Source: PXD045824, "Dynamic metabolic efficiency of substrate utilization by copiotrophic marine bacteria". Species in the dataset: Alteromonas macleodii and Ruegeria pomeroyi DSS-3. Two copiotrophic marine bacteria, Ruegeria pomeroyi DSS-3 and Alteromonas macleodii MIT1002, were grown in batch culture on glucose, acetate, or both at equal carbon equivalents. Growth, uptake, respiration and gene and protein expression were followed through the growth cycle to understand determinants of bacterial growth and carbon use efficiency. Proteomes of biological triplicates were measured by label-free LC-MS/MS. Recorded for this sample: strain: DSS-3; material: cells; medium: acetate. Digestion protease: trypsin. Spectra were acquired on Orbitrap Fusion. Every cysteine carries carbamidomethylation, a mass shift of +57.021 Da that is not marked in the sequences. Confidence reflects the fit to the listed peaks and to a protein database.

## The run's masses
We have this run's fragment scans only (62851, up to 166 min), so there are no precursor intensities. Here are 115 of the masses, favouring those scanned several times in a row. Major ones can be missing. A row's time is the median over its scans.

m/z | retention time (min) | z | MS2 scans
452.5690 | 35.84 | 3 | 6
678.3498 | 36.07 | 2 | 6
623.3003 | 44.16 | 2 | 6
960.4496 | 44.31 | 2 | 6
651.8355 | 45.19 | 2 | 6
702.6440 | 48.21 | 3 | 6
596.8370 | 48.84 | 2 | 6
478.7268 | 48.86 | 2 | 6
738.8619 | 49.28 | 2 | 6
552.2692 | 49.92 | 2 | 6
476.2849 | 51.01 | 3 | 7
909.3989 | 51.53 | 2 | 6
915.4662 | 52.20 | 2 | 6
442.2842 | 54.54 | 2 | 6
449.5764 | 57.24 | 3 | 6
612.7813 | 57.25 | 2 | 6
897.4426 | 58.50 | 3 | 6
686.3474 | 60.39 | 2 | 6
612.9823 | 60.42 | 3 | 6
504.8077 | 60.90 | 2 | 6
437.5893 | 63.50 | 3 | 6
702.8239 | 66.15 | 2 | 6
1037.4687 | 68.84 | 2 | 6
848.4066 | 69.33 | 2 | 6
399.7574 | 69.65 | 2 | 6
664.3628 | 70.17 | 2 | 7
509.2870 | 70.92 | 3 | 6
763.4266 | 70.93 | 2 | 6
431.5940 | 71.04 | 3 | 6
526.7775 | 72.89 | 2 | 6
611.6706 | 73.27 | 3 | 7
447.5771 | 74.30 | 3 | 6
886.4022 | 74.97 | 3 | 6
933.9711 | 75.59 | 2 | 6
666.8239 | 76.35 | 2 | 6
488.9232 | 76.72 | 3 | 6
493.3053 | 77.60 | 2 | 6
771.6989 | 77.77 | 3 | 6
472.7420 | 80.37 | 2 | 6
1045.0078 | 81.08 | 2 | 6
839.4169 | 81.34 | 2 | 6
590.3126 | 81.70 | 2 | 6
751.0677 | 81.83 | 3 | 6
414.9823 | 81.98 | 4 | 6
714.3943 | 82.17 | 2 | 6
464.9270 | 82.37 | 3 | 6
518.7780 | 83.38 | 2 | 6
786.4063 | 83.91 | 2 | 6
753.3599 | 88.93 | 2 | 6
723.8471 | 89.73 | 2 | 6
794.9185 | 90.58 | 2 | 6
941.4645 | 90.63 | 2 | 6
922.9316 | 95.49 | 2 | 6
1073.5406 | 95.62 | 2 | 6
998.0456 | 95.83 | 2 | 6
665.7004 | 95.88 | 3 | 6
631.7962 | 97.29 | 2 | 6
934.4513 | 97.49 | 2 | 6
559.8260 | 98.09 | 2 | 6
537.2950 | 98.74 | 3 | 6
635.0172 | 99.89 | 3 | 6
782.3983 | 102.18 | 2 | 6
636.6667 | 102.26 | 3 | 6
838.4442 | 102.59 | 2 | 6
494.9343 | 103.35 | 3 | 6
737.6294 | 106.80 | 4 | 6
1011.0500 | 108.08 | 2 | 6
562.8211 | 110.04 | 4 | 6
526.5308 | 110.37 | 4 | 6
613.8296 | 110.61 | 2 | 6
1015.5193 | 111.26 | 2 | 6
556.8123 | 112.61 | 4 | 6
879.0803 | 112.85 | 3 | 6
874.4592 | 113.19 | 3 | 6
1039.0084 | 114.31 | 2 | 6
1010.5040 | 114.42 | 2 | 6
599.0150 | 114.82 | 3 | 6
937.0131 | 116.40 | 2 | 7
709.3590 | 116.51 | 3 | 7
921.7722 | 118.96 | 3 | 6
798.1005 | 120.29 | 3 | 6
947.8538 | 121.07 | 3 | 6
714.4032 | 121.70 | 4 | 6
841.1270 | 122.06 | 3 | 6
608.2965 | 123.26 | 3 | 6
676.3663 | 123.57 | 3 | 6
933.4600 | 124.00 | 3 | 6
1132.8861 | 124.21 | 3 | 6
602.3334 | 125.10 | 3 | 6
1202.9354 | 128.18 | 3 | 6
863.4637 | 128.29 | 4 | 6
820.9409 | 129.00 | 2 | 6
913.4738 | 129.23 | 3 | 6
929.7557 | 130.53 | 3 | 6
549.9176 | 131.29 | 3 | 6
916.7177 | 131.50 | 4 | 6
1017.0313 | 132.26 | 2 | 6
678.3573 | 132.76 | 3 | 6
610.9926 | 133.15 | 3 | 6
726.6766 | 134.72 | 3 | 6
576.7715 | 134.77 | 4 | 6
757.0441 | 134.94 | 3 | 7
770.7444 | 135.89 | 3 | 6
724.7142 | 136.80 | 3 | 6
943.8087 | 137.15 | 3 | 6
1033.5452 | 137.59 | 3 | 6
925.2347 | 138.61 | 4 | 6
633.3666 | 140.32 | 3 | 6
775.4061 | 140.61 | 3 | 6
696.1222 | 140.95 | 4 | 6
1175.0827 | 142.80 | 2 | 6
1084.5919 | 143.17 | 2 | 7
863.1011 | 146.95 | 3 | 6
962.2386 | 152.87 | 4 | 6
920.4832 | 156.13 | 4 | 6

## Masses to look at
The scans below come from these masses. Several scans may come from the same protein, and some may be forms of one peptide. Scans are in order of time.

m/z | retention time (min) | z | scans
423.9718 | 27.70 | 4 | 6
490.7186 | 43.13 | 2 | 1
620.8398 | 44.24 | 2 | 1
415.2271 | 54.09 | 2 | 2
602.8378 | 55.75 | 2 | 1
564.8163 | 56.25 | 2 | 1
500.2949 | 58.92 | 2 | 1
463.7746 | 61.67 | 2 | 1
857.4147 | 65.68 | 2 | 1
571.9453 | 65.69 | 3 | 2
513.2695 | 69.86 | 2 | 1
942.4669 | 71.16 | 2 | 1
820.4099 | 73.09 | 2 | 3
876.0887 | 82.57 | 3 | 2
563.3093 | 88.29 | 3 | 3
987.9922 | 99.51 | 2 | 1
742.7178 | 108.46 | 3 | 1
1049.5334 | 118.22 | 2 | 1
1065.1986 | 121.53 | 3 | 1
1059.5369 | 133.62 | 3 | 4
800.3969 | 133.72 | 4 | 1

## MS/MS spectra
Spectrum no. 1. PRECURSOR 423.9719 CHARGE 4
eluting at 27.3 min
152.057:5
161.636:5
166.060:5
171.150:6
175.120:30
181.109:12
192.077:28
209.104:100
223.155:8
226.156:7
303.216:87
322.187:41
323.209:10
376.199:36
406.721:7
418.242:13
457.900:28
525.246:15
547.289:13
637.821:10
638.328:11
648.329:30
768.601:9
Interpreted peaks:
y1 +R: 175.12
y2 +K: 303.22
y3 +D: 418.24
y4 +E: 547.29
y5 +T: 648.33
y9^2: 525.25
y11^2 +PK: 637.82
y12^3 +P: 457.90
b2 +AH: 209.10
b3 +L: 322.19
b12^2: 638.33
a2: 181.11
PK internal: 226.16
PPK internal: 323.21
Call: AHLPPKTGNETEDKR - confident, 99%

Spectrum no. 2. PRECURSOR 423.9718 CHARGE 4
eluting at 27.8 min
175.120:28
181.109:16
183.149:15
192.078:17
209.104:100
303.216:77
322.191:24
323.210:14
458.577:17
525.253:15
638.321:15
Same precursor as scan 1. Recurring here: scan 1's b2, b3, b12^2, y1, y2 and y9^2.
Interpreted peaks:
y1 +R: 175.12
y2 +K: 303.22
y9^2: 525.25
b2 +AH: 209.10
b3 +L: 322.19
b12^2: 638.32
a2: 181.11
PPK internal: 323.21
Call: AHLPPKTGNETEDKR - probable, 90%

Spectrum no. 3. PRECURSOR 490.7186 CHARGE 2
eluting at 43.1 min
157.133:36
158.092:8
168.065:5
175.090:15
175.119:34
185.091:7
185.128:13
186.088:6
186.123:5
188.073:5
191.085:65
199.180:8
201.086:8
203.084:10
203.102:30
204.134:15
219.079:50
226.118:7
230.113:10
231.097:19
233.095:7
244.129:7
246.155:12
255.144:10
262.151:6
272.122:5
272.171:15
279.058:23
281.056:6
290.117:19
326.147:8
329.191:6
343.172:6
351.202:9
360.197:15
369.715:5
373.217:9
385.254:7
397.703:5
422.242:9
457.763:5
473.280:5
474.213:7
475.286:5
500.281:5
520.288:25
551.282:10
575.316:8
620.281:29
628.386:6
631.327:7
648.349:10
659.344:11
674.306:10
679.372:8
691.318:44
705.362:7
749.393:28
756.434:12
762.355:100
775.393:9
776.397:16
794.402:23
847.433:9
Interpreted peaks:
y1 +R: 175.12
y3 +GQ: 360.20
y5 +EM: 620.28
y6 +A: 691.32
y7 +A: 762.36
b2 +SM: 219.08
b3 +A: 290.12
y1-NH3: 158.09
y3-NH3: 343.17
y4-NH3: 474.21
a2: 191.09
MA-CO internal: 175.09
GQ internal: 186.09
AE internal: 201.09
MA internal: 203.08
AAE internal: 272.12
Call: SMAAEMGQR - confident, 99%
Likely also present: ALDKEAFGK (2+, m/z 489.77): b2 185.13, y2 204.13, y3 351.20, y4 422.24, y5 551.28, y6 679.37, b7 775.39, y7 794.40

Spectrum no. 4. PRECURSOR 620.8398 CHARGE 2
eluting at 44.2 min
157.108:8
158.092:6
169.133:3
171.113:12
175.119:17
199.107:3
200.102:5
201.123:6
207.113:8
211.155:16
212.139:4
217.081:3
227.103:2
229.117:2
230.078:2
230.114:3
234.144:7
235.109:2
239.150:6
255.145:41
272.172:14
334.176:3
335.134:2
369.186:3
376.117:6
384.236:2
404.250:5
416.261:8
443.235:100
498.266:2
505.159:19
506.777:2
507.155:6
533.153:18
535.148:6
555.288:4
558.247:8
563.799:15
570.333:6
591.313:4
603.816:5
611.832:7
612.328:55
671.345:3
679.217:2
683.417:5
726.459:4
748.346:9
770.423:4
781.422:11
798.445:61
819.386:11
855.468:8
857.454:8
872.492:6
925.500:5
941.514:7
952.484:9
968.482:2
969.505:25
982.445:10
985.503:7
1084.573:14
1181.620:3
Interpreted peaks:
y1 +R: 175.12
y2 +P: 272.17
y4 +GN: 443.24
y6 +LD: 671.35
y7 +V: 770.42
y8 +S: 857.45
y9 +Q: 985.50
y10 +V: 1084.57
b3 +RVQ: 384.24
b5 +SV: 570.33
b6 +L: 683.42
b7 +D: 798.45
b8 +G: 855.47
b9 +N: 969.51
y1-H2O: 157.11
y1-NH3: 158.09
y2-NH3: 255.15
y3-NH3: 369.19
y9-NH3: 968.48
b2-NH3: 239.15
b7-NH3: 781.42
b9-NH3: 952.48
a9: 941.51
parent-H2O^2: 611.83
parent-NH3^2: 612.33
LD-CO internal: 201.12
LD internal: 229.12
Call: RVQSVLDGNPR - confident, 99%

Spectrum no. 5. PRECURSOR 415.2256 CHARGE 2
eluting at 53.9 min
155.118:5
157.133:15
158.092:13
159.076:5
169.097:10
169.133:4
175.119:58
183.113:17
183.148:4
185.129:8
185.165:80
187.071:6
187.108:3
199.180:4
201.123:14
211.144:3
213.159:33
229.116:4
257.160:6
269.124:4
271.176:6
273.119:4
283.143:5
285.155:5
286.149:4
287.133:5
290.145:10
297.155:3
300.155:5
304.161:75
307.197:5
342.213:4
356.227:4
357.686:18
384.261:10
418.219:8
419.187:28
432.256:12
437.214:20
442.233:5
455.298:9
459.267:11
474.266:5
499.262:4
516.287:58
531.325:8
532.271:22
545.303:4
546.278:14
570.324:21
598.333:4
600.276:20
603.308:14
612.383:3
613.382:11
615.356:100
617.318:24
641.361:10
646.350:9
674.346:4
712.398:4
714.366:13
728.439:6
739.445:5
Interpreted peaks:
y1 +R: 175.12
y4 +DEL: 532.27
b2 +LS: 201.12
y1-NH3: 158.09
y2-NH3: 271.18
b2-H2O: 183.11
Call: LSPDELR - probable, 90%
Likely also present: VIVGGGLGR (2+, m/z 414.26): b2 213.16, y5 459.27, y6 516.29, y7 615.36, y8 728.44

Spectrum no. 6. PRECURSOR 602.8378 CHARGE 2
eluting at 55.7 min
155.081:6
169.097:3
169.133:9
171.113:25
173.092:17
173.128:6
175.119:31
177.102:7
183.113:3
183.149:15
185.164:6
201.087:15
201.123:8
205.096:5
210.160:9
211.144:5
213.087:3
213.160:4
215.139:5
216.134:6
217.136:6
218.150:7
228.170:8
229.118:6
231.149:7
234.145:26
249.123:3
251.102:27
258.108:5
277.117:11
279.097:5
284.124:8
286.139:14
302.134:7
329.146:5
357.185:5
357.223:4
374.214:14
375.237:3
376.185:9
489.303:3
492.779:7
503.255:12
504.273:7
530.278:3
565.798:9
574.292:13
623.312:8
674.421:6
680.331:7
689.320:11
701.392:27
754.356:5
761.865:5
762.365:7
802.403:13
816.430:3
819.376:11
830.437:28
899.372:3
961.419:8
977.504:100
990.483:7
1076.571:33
Interpreted peaks:
y1 +R: 175.12
y3 +AQ: 374.21
y4 +E: 503.26
y6 +VV: 701.39
y7 +E: 830.44
y8 +F: 977.50
y9 +V: 1076.57
b2 +KV: 228.17
b3 +F: 375.24
y3-NH3: 357.19
y9-NH3^2: 530.28
b2-H2O: 210.16
b2-NH3: 211.14
b3-H2O: 357.22
EA-CO internal: 173.09
EA internal: 201.09
EV-CO internal: 201.12
EV internal: 229.12
FE-CO internal: 249.12
FE internal: 277.12
EAQ internal: 329.15
VFE internal: 376.19
Call: KVFEVVEAQR - confident, 99%

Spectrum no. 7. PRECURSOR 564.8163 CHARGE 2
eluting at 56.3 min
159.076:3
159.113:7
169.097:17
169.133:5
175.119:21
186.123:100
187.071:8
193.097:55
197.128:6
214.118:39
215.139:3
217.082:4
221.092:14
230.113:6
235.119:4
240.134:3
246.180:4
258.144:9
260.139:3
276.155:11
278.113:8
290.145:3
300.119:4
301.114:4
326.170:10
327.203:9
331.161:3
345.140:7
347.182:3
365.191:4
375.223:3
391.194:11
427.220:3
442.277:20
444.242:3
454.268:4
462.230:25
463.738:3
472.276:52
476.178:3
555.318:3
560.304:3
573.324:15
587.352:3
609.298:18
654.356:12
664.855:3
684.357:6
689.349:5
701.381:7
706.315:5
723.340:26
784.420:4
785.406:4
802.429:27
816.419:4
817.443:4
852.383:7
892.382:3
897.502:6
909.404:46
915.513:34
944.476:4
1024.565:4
Interpreted peaks:
y2 +EK: 276.16
y3 +V: 375.22
y4 +P: 472.28
y5 +T: 573.32
y6 +Q: 701.38
y7 +T: 802.43
y8 +L: 915.51
b2 +NV: 214.12
b3 +L: 327.20
y2-H2O: 258.14
y4-H2O: 454.27
y5-H2O: 555.32
y6-NH3: 684.36
y7-H2O: 784.42
y7-NH3: 785.41
y8-H2O: 897.50
a2: 186.12
PV-CO internal: 169.13
PV internal: 197.13
LT internal: 215.14
TQ internal: 230.11
PVE internal: 326.17
TQT internal: 331.16
TPVE internal: 427.22
LTQT internal: 444.24
Call: NVLTQTPVEK - confident, 99%
Likely also present: GYGENFATDR (2+, m/z 565.25): y1 175.12, b2 221.09, b3 278.11, y2 290.15, y3 391.19, y4 462.23, y5 609.30, y6 723.34, y7 852.38, y8 909.40

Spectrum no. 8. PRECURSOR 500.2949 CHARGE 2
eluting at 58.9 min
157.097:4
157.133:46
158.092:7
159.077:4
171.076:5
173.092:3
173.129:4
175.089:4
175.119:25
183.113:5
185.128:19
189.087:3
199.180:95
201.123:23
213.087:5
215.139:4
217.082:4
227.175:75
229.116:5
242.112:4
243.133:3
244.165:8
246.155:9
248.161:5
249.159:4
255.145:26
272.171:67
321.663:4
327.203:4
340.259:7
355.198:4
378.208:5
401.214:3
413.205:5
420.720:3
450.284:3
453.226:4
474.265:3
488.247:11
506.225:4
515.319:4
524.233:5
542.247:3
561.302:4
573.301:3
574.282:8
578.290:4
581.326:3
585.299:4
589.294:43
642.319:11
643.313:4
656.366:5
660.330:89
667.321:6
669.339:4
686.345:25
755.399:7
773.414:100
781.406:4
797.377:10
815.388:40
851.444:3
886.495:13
Interpreted peaks:
y1 +R: 175.12
y2 +P: 272.17
y3 +E: 401.21
y4 +S: 488.25
y5 +T: 589.29
y6 +A: 660.33
y7 +I: 773.41
y8 +L: 886.50
b2 +IL: 227.18
b3 +I: 340.26
y1-NH3: 158.09
y2-NH3: 255.15
y6-H2O: 642.32
y6-H2O^2: 321.66
y7-H2O: 755.40
y7-H2O^2: 378.21
a2: 199.18
IA-CO internal: 157.13
TS-H2O internal: 171.08
AT internal: 173.09
IA internal: 185.13
TS internal: 189.09
SE internal: 217.08
Call: ILIATSEPR - confident, 99%

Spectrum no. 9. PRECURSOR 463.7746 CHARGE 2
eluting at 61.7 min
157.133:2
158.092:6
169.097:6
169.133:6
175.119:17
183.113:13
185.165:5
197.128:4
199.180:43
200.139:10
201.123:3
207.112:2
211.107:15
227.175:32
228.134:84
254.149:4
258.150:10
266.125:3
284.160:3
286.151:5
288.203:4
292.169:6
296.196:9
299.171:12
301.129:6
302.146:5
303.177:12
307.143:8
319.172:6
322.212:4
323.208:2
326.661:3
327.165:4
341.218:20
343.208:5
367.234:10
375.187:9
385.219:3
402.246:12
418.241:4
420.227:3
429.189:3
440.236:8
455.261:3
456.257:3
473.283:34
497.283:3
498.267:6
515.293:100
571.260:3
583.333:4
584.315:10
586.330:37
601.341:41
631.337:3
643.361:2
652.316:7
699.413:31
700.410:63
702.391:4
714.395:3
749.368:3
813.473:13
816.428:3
Interpreted peaks:
y1 +R: 175.12
y3 +SG: 319.17
y4 +V: 418.24
y5 +P: 515.29
y5^2: 258.15
y6 +A: 586.33
y7 +L: 699.41
b2 +LN: 228.13
b3 +L: 341.22
y1-NH3: 158.09
y3-NH3: 302.15
y5-H2O: 497.28
y5-NH3: 498.27
b2-NH3: 211.11
b3-H2O: 323.21
a2: 200.14
parent-NH3^2: 455.26
AP internal: 169.10
PV-CO internal: 169.13
PV internal: 197.13
PVS internal: 284.16
NLA internal: 299.17
Call: LNLAPVSGR - confident, 99%
Likely also present: LLVQAVGAR (2+, m/z 463.79): b2 227.18, y3 303.18, y4 402.25, y5 473.28, y6 601.34, y7 700.41

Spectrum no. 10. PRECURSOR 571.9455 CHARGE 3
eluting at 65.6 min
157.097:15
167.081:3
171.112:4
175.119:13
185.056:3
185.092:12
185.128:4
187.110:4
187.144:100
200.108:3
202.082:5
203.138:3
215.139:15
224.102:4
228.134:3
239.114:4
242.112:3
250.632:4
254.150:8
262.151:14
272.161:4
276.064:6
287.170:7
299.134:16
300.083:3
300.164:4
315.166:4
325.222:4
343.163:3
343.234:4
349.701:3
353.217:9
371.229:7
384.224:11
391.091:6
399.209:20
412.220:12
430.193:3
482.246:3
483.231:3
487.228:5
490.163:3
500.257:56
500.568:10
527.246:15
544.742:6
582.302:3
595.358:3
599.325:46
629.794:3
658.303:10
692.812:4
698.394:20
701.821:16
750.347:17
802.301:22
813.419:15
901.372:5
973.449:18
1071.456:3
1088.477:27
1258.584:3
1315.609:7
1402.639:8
Interpreted peaks:
y1 +R: 175.12
y2 +S: 262.15
y3 +H: 399.21
y3^2: 200.11
y4 +T: 500.26
y4^2: 250.63
y5 +V: 599.33
y5^2: 300.16
y6 +V: 698.39
y6^2: 349.70
y7 +D: 813.42
y8 +C: 973.45
y8^2: 487.23
y9 +D: 1088.48
y9^2: 544.74
y11 +GI: 1258.58
y11^2: 629.79
y12^2 +G: 658.30
y13 +S: 1402.64
y13^2: 701.82
y14^2 +P: 750.35
y14^3: 500.57
b2 +TL: 215.14
b13: 1315.61
y4-H2O: 482.25
y4-NH3: 483.23
y5-NH3: 582.30
y9-NH3: 1071.46
y13-H2O^2: 692.81
a2: 187.14
PS-CO internal: 157.10
PS-H2O internal: 167.08
GI internal: 171.11
PS internal: 185.09
SGG internal: 202.08
PSG-H2O internal: 224.10
GGI internal: 228.13
TH internal: 239.11
PSG internal: 242.11
DC internal: 276.06
PSGG internal: 299.13
SGGI internal: 315.17
GGID internal: 343.16
DCD internal: 391.09
PSGGI internal: 412.22
PSGGID internal: 527.25
Call: TLPSGGIDCDVVTHSR - confident, 99%

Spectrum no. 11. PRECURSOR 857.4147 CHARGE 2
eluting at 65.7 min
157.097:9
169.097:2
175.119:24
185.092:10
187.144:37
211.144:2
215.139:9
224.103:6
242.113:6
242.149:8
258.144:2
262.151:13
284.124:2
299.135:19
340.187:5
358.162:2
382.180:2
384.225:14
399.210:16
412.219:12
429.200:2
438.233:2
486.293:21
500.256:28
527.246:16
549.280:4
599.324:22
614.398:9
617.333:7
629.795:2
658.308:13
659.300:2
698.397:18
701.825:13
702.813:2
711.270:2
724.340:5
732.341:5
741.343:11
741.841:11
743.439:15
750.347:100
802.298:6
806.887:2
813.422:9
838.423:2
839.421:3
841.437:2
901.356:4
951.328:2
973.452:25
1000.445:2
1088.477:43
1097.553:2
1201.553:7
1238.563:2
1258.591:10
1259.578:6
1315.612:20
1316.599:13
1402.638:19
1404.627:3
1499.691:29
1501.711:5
Same neutral mass as scan 10, at another charge and at about the same time. Shared peaks include scan 10's y8, y9, y11, y11^2, y12^2, y13, y13^2 and y14^2.
Interpreted peaks:
y1 +R: 175.12
y2 +S: 262.15
y3 +H: 399.21
y4 +T: 500.26
y5 +V: 599.32
y6 +V: 698.40
y7 +D: 813.42
y8 +C: 973.45
y9 +D: 1088.48
y10 +I: 1201.55
y11 +G: 1258.59
y11^2: 629.80
y12^2 +G: 658.31
y13 +S: 1402.64
y13^2: 701.83
y14 +P: 1499.69
y14^2: 750.35
y15^2 +L: 806.89
b2 +TL: 215.14
b13: 1315.61
y3-NH3: 382.18
y14-H2O^2: 741.34
y14-NH3^2: 741.84
b5-H2O: 438.23
a2: 187.14
PS-CO internal: 157.10
PS internal: 185.09
LP internal: 211.14
PSG-H2O internal: 224.10
PSG internal: 242.11
PSGG internal: 299.14
PSGGI internal: 412.22
PSGGID internal: 527.25
Call: TLPSGGIDCDVVTHSR - confident, 99%

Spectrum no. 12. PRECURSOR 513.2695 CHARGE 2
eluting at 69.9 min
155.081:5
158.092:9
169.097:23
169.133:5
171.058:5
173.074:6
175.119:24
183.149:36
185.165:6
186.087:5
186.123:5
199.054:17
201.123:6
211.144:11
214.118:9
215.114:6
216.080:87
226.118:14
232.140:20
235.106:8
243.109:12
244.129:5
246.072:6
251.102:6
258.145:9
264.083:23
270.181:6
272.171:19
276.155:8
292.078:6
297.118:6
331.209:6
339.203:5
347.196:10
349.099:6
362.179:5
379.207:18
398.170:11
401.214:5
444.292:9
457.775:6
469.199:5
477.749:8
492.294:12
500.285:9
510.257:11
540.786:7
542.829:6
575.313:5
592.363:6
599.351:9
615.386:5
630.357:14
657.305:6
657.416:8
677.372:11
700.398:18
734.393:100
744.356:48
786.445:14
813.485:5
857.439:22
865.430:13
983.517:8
Interpreted peaks:
y2 +EK: 276.16
y3 +A: 347.20
y4 +Y: 510.26
y6 +SF: 744.36
y7 +I: 857.44
y8^2 +P: 477.75
b2 +AP: 169.10
y2-H2O: 258.15
Call: APISFYAEK - confident, 99%
Likely also present: CMGGQIFGR (2+, m/z 513.24): y1 175.12, y2 232.14, b2 292.08, b3 349.10, y3 379.21, y4 492.29, y6 677.37, y7 734.39, y8 865.43

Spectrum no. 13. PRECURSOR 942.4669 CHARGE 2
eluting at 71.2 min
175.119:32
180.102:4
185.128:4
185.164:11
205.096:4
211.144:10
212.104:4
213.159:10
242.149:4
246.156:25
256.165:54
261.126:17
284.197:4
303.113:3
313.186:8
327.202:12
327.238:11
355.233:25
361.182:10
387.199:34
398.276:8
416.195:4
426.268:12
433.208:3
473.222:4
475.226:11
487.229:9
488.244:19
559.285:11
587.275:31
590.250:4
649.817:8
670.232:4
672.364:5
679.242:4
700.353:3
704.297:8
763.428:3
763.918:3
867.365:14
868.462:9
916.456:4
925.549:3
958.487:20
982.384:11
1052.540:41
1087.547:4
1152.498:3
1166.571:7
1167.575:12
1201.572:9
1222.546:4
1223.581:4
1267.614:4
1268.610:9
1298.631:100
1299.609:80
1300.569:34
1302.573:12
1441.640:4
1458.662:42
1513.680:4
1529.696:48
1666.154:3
Interpreted peaks:
y1 +R: 175.12
y3 +PD: 387.20
y4 +T: 488.24
y5 +A: 559.29
y6 +L: 672.36
y9 +GTQ: 958.49
y10 +E: 1087.55
y11 +N: 1201.57
y12 +P: 1298.63
y12^2: 649.82
y13 +C: 1458.66
y14 +A: 1529.70
b3 +AAL: 256.17
b4 +V: 355.23
b5 +A: 426.27
y13-NH3: 1441.64
a4: 327.24
a5: 398.28
AL internal: 185.13
LV-CO internal: 185.16
PN internal: 212.10
LV internal: 213.16
QL internal: 242.15
ALV internal: 284.20
QLA internal: 313.19
Call: AALVACPNEGTQLATPDR - confident, 99%
Likely also present: IM[+15.9949]LNQTNPSPALPEGER (2+, m/z 941.97): b2 261.13, y3 361.18, y5 587.28, y10 1052.54, y11 1166.57

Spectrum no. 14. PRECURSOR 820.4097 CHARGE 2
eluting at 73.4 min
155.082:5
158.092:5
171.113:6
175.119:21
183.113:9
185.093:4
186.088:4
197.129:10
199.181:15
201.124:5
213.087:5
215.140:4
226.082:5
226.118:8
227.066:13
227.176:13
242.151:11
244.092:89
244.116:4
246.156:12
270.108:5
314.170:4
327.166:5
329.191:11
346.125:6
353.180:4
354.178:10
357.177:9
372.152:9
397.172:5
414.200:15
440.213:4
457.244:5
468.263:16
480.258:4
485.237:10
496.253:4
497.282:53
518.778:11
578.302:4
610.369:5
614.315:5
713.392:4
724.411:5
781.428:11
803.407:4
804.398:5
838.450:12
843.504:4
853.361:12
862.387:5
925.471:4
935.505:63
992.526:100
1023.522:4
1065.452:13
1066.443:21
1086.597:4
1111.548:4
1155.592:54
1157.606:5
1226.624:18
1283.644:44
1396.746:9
Interpreted peaks:
y1 +R: 175.12
y3 +GP: 329.19
y5 +PA: 497.28
y6 +I: 610.37
y7 +N: 724.41
y8 +G: 781.43
y9 +G: 838.45
y10 +P: 935.51
y10^2: 468.26
y11 +G: 992.53
y12 +Y: 1155.59
y12^2: 578.30
y13 +A: 1226.62
y14 +G: 1283.64
y15 +I: 1396.75
b2 +DQ: 244.09
b3 +I: 357.18
b4 +G: 414.20
b5 +A: 485.24
y1-NH3: 158.09
y5-NH3: 480.26
b2-H2O: 226.08
b2-NH3: 227.07
b4-NH3: 397.17
a5: 457.24
GP internal: 155.08
IG internal: 171.11
PAG internal: 226.12
QI internal: 242.15
Call: DQIGAYGPGGNIPAGPR - confident, 99%

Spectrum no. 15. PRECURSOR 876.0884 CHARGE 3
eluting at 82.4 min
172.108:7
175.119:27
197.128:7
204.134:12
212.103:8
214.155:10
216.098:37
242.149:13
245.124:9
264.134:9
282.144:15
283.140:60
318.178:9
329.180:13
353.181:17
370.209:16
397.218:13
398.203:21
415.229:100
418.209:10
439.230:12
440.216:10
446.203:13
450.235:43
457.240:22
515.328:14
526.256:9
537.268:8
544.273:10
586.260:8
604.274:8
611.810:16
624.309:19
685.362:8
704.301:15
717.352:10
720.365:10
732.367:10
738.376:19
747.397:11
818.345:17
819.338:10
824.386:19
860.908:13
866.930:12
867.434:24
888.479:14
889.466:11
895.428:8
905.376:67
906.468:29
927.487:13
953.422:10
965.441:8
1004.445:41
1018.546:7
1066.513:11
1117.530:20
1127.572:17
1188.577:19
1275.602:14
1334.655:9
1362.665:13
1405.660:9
Interpreted peaks:
y2 +GK: 204.13
y3 +N: 318.18
y4 +P: 415.23
y5 +E: 544.27
y6 +C: 704.30
y7 +N: 818.35
y8 +S: 905.38
y9 +V: 1004.45
y10 +L: 1117.53
y12 +SA: 1275.60
y16^2: 860.91
b2 +QL: 242.15
b3 +Q: 370.21
b4 +S: 457.24
b7 +PPS: 738.38
b9 +PA: 906.47
y4-H2O: 397.22
y4-NH3: 398.20
y5-H2O: 526.26
b3-NH3: 353.18
b4-H2O: 439.23
b4-NH3: 440.22
b5-NH3: 537.27
b7-H2O: 720.37
a2: 214.16
PN internal: 212.10
SPP-H2O internal: 264.13
SPP internal: 282.14
PGQ internal: 283.14
PGQY internal: 446.20
PPSPA internal: 450.24
PGQYSA internal: 604.27
Call: QLQSPPSPAPGQYSALVSNCEPNGK - confident, 99%
Likely also present: SQIAERLEAEYAGASR (2+, m/z 875.94): y1 175.12, b2 216.10, b3 329.18, y6 624.31, b6 685.36, y8 824.39, b8 927.49, y10 1066.51, b10 1127.57

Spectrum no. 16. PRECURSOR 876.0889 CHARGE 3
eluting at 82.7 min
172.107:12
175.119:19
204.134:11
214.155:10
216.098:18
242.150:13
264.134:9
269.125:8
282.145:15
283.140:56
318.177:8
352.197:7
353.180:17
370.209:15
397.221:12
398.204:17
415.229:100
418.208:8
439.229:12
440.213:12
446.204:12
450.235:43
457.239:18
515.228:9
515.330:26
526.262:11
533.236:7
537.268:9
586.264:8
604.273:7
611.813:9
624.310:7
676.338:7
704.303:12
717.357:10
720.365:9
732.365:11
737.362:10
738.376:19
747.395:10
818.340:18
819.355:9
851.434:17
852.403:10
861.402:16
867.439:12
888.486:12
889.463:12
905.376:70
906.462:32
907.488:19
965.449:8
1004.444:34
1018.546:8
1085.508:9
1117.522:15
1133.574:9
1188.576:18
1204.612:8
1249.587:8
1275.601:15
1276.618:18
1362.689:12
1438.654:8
Same precursor as scan 15 and at about the same time. Recurring here: scan 15's y3, y4, y6, y7, y8, y9, y10 and y12.
Interpreted peaks:
y2 +GK: 204.13
y3 +N: 318.18
y4 +P: 415.23
y6 +CE: 704.30
y7 +N: 818.34
y8 +S: 905.38
y9 +V: 1004.44
y10 +L: 1117.52
y11 +A: 1188.58
y12 +S: 1275.60
y13 +Y: 1438.65
y21^2: 1085.51
y24^2 +LQS: 1249.59
b2 +QL: 242.15
b3 +Q: 370.21
b4 +S: 457.24
b7 +PPS: 738.38
b9 +PA: 906.46
y4-H2O: 397.22
y4-NH3: 398.20
y5-H2O: 526.26
y11-NH3^2: 586.26
y16-NH3^2: 852.40
b3-H2O: 352.20
b3-NH3: 353.18
b4-H2O: 439.23
b4-NH3: 440.21
b5-NH3: 537.27
b7-H2O: 720.37
a2: 214.16
QS internal: 216.10
SPP-H2O internal: 264.13
PNG internal: 269.13
SPP internal: 282.15
PGQ internal: 283.14
PGQY internal: 446.20
PPSPA internal: 450.24
PGQYS internal: 533.24
PGQYSA internal: 604.27
Call: QLQSPPSPAPGQYSALVSNCEPNGK - confident, 99%

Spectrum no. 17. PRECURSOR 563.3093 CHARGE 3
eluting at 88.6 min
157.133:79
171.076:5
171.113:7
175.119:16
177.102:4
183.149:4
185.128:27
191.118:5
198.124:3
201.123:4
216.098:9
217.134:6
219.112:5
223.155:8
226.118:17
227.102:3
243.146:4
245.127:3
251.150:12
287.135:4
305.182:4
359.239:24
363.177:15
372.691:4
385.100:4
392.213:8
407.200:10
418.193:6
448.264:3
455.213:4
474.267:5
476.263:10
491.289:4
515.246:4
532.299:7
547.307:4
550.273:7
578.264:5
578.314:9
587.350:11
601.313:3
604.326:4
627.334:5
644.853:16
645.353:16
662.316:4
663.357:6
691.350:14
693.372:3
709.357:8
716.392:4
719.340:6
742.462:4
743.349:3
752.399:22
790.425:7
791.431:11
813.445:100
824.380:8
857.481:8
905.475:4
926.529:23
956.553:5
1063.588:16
Interpreted peaks:
y1 +R: 175.12
y3 +LA: 359.24
y4 +D: 474.27
y5 +L: 587.35
y6 +E: 716.39
y7 +P: 813.45
y8 +L: 926.53
y9 +H: 1063.59
y9^2: 532.30
y11^2 +PQ: 644.85
y14^2 +SGA: 752.40
b2 +AL: 185.13
b8-H2O^2: 372.69
a2: 157.13
PQ-CO internal: 198.12
LS internal: 201.12
SGA internal: 216.10
HL-CO internal: 223.16
PQ internal: 226.12
PE internal: 227.10
HL internal: 251.15
PQH internal: 363.18
PELD internal: 455.21
PQHL internal: 476.26
y11^2 isotope: 645.35
Call: ALSGAPQHLPELDLAR - confident, 99%
Likely also present: SKSDPFGFDMSVSSAK (3+, m/z 563.93): y3 305.18, y4 392.21, b4 418.19, b5 515.25, y6 578.31, b6 662.32, y7 709.36, b7 719.34, y8 824.38

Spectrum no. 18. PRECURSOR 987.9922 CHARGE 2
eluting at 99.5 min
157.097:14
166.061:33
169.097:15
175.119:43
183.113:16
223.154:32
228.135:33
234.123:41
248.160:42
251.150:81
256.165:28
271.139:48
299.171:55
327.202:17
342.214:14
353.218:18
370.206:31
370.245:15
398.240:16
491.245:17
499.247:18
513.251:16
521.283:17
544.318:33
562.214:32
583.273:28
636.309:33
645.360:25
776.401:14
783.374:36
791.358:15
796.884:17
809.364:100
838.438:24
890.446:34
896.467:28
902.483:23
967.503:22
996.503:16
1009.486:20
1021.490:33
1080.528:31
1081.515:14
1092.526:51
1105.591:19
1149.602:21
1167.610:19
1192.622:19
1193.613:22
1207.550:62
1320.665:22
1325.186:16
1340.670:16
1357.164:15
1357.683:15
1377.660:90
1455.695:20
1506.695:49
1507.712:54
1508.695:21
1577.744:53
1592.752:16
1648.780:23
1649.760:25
Interpreted peaks:
y1 +R: 175.12
y5: 544.32
y6 +T: 645.36
y7 +M: 776.40
y8 +N: 890.45
y9 +M: 1021.49
y10 +A: 1092.53
y11 +D: 1207.55
y13 +GL: 1377.66
y14 +E: 1506.70
y15 +A: 1577.74
y16 +A: 1648.78
b2 +VG: 157.10
b3 +V: 256.17
b4 +A: 327.20
b5 +A: 398.24
a5: 370.25
GVA internal: 228.14
GVAA internal: 299.17
GAQI internal: 370.21
Call: VGVAAAEGLDAMNMTGAQIR - confident, 99%

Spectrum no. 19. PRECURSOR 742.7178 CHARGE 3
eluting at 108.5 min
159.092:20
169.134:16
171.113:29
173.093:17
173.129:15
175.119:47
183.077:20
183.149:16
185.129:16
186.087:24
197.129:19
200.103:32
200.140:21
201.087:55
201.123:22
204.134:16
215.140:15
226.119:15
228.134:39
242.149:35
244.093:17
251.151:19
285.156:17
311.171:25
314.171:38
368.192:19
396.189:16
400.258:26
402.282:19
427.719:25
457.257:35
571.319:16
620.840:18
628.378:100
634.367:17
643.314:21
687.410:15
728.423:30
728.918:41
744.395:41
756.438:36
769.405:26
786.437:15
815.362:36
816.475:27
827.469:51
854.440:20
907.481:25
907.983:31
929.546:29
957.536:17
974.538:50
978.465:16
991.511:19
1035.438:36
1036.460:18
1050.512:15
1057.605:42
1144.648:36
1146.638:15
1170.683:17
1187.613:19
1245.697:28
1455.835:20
Interpreted peaks:
y3 +VRK: 402.28
y5 +PE: 628.38
y6 +Q: 756.44
y7 +A: 827.47
y8 +F: 974.54
y10 +GL: 1144.65
y11 +T: 1245.70
y13 +PL: 1455.84
y13^2: 728.42
y17^2: 907.48
b3 +GGL: 228.13
b4 +G: 285.16
y19-NH3^2: 991.51
b5-NH3: 396.19
a3: 200.14
GAD internal: 244.09
y17^2 isotope: 907.98
Call: GGLGQGADDPLTGLFAQPEVRK - confident, 99%

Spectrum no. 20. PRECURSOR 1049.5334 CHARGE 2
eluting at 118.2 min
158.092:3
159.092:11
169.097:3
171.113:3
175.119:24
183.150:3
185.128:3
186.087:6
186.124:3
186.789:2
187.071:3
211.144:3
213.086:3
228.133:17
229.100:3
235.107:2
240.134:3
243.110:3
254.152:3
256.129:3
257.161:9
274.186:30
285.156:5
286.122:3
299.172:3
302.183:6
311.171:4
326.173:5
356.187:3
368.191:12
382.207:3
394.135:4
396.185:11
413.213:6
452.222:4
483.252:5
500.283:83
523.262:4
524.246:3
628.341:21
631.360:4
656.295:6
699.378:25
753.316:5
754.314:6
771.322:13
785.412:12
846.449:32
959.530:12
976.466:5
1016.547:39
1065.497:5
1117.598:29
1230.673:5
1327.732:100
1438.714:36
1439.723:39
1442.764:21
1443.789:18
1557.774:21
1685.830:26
Against scan 19, this peptide measures about 128.08 Da lighter. The peaks in common include that scan's b3 and b4. Shifted by that mass: that scan's y7 to 699.38 (y6 here), y8 to 846.45 (y7 here), y10 to 1016.55 (y9 here), y11 to 1117.60 (y10 here), y13 to 1327.73 (y12 here).
Interpreted peaks:
y1 +R: 175.12
y2 +V: 274.19
y4 +PE: 500.28
y5 +Q: 628.34
y6 +A: 699.38
y7 +F: 846.45
y8 +L: 959.53
y9 +G: 1016.55
y10 +T: 1117.60
y11 +L: 1230.67
y12 +P: 1327.73
y13 +D: 1442.76
y14 +D: 1557.77
y16 +GA: 1685.83
b3 +GGL: 228.13
b4 +G: 285.16
b5 +Q: 413.21
b8 +GAD: 656.30
b9 +D: 771.32
y1-NH3: 158.09
y2-NH3: 257.16
y4-NH3: 483.25
b5-NH3: 396.19
b6-H2O: 452.22
b7-H2O: 523.26
b7-NH3: 524.25
b9-H2O: 753.32
GL internal: 171.11
PL-CO internal: 183.15
GQ internal: 186.09
AD internal: 187.07
PL internal: 211.14
DP internal: 213.09
GQG internal: 243.11
LGQ internal: 299.17
Call: GGLGQGADDPLTGLFAQPEVR - confident, 99%

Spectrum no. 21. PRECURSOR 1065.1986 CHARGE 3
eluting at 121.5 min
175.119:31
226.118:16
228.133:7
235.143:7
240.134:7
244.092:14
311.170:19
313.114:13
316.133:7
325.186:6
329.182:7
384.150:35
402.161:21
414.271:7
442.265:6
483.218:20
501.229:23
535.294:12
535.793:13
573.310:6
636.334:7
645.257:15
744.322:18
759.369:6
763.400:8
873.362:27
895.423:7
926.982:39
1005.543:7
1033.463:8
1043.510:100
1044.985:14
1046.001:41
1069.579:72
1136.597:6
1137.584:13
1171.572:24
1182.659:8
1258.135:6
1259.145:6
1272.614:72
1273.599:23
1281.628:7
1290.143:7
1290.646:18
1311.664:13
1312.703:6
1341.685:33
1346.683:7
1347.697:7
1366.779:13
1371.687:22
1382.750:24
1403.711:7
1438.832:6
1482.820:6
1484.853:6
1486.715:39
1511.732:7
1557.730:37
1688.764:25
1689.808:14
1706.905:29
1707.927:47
Interpreted peaks:
y1 +R: 175.12
y9: 1069.58
y9^2: 535.29
y10 +L: 1182.66
y12 +AE: 1382.75
y15 +PQV: 1706.91
y23^2: 1290.14
y24^2 +L: 1346.68
b5: 402.16
b6 +V: 501.23
y23-NH3^2: 1281.63
b4-H2O: 313.11
b5-H2O: 384.15
b6-H2O: 483.22
GAV internal: 228.13
ADG internal: 244.09
PAM[+15.9949] internal: 316.13
PQV internal: 325.19
PAM[+15.9949]AEE internal: 645.26
y9^2 isotope: 535.79
y23^2 isotope: 1290.65
Call: SADGAVLPAM[+15.9949]AEEVEPQVAELPAFETVLHR isolated at M+1 - probable, 90%

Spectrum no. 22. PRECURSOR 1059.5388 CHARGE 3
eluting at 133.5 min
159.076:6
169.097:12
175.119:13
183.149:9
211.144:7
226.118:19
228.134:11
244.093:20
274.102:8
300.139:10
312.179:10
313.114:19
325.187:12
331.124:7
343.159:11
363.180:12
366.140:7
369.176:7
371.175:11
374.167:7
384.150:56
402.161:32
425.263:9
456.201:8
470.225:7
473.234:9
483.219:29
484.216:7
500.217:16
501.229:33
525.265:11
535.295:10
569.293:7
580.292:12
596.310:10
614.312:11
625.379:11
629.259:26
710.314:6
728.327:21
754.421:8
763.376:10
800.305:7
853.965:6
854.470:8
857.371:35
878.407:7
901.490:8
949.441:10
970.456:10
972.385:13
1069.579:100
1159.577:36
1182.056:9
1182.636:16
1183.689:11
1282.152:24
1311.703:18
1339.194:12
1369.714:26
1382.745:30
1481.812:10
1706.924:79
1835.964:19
Interpreted peaks:
y1 +R: 175.12
y2 +H: 312.18
y3 +L: 425.26
y5 +TV: 625.38
y6 +E: 754.42
y7 +F: 901.49
y9 +PA: 1069.58
y9^2: 535.30
y11 +EL: 1311.70
y12 +A: 1382.75
y13 +V: 1481.81
y15 +PQ: 1706.92
y15^2: 853.97
y16 +E: 1835.96
y23^2: 1282.15
b2 +SA: 159.08
b3 +D: 274.10
b4 +G: 331.12
b5 +A: 402.16
b6 +V: 501.23
b7 +L: 614.31
b4-H2O: 313.11
b5-H2O: 384.15
b6-H2O: 483.22
b7-H2O: 596.31
a5: 374.17
a6: 473.23
PA internal: 169.10
LP-CO internal: 183.15
LP internal: 211.14
PQ internal: 226.12
QV internal: 228.13
ADG internal: 244.09
PAM internal: 300.14
PQV internal: 325.19
DGAV internal: 343.16
PAMA internal: 371.18
PAMAE internal: 500.22
PQVAE internal: 525.27
PAMAEE internal: 629.26
y15^2 isotope: 854.47
Call: SADGAVLPAMAEEVEPQVAELPAFETVLHR - confident, 99%

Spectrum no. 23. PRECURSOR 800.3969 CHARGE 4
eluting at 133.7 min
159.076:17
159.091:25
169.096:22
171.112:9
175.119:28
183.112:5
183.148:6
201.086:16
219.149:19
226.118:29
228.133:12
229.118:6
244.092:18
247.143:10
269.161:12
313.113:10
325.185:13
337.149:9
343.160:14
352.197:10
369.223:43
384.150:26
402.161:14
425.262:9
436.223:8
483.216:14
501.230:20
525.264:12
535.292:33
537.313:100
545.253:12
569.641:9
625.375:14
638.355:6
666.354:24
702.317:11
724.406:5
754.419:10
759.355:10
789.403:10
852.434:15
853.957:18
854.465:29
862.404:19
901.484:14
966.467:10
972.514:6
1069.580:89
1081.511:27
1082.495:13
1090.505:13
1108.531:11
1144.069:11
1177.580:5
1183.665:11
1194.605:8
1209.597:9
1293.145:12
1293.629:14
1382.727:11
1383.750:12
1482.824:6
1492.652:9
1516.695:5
Interpreted peaks:
y1 +R: 175.12
y3 +LH: 425.26
y5 +TV: 625.38
y6 +E: 754.42
y7 +F: 901.48
y8 +A: 972.51
y9 +P: 1069.58
y9^2: 535.29
y12 +AEL: 1382.73
y15^2 +PQV: 853.96
y15^3: 569.64
y23^2: 1293.15
b2 +SA: 159.08
b5 +DGA: 402.16
b6 +V: 501.23
b15: 1492.65
b4-H2O: 313.11
b5-H2O: 384.15
b6-H2O: 483.22
b11-H2O: 966.47
GAV internal: 228.13
ADG internal: 244.09
PQV internal: 325.19
DGAV internal: 343.16
PQVAE internal: 525.26
y15^2 isotope: 854.47
Call: SADGAVLPAMAEEVEPQVAELPAFETVLHR and a sodium ion in place of a proton (+21.982 Da), position not fixed by the fragments - possible, 40%

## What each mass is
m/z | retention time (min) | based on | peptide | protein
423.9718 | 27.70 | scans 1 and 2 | AHLPPKTGNETEDKR | Uncharacterized protein (Q5LLA3)
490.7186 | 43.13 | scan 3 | SMAAEMGQR | Uncharacterized protein (Q5LLA3)
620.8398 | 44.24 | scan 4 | RVQSVLDGNPR | Uncharacterized protein (Q5LLA3)
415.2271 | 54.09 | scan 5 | LSPDELR | Uncharacterized protein (Q5LLA3)
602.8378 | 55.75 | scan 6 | KVFEVVEAQR | Uncharacterized protein (Q5LLA3)
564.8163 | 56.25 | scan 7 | NVLTQTPVEK | Uncharacterized protein (Q5LLA3)
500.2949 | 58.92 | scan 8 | ILIATSEPR | Uncharacterized protein (Q5LLA3)
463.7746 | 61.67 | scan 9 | LNLAPVSGR | Uncharacterized protein (Q5LLA3)
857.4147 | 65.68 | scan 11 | TLPSGGIDCDVVTHSR | Uncharacterized protein (Q5LLA3)
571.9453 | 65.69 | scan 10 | TLPSGGIDCDVVTHSR | Uncharacterized protein (Q5LLA3)
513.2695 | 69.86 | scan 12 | APISFYAEK | Uncharacterized protein (Q5LLA3)
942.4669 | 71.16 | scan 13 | AALVACPNEGTQLATPDR | Uncharacterized protein (Q5LLA3)
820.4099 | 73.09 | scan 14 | DQIGAYGPGGNIPAGPR | Uncharacterized protein (Q5LLA3)
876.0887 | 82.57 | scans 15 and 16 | QLQSPPSPAPGQYSALVSNCEPNGK | Uncharacterized protein (Q5LLA3)
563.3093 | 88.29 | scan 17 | ALSGAPQHLPELDLAR | Uncharacterized protein (Q5LLA3)
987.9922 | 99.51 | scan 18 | VGVAAAEGLDAMNMTGAQIR | Uncharacterized protein (Q5LLA3)
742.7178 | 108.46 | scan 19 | GGLGQGADDPLTGLFAQPEVRK | Uncharacterized protein (Q5LLA3)
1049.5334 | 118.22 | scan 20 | GGLGQGADDPLTGLFAQPEVR | Uncharacterized protein (Q5LLA3)
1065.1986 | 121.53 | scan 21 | SADGAVLPAM[+15.9949]AEEVEPQVAELPAFETVLHR isolated at M+1 | Uncharacterized protein (Q5LLA3)
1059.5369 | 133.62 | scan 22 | SADGAVLPAMAEEVEPQVAELPAFETVLHR | Uncharacterized protein (Q5LLA3)
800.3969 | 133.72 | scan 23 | SADGAVLPAMAEEVEPQVAELPAFETVLHR with a sodium ion in place of a proton (+21.982 Da) (unlocalised) (only a guess) | Uncharacterized protein (Q5LLA3), if the peptide is right

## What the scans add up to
- Scans 1, 2, 3, 4, 5, 6, 7, 8, 9, 10, 11, 12, 13, 14, 15, 16, 17, 18, 19, 20, 21 and 22: 18 peptides of Uncharacterized protein (SPOA0123, Q5LLA3). These scans cover residues 45-75, 146-154, 212-220, 286-301, 327-344, 381-425, 465-481, 501-516, 523-552, 625-639, 642-650, 660-670, 674-680, 748-757 and 766-774 of its 986 residues. Scan 23 may belong here too.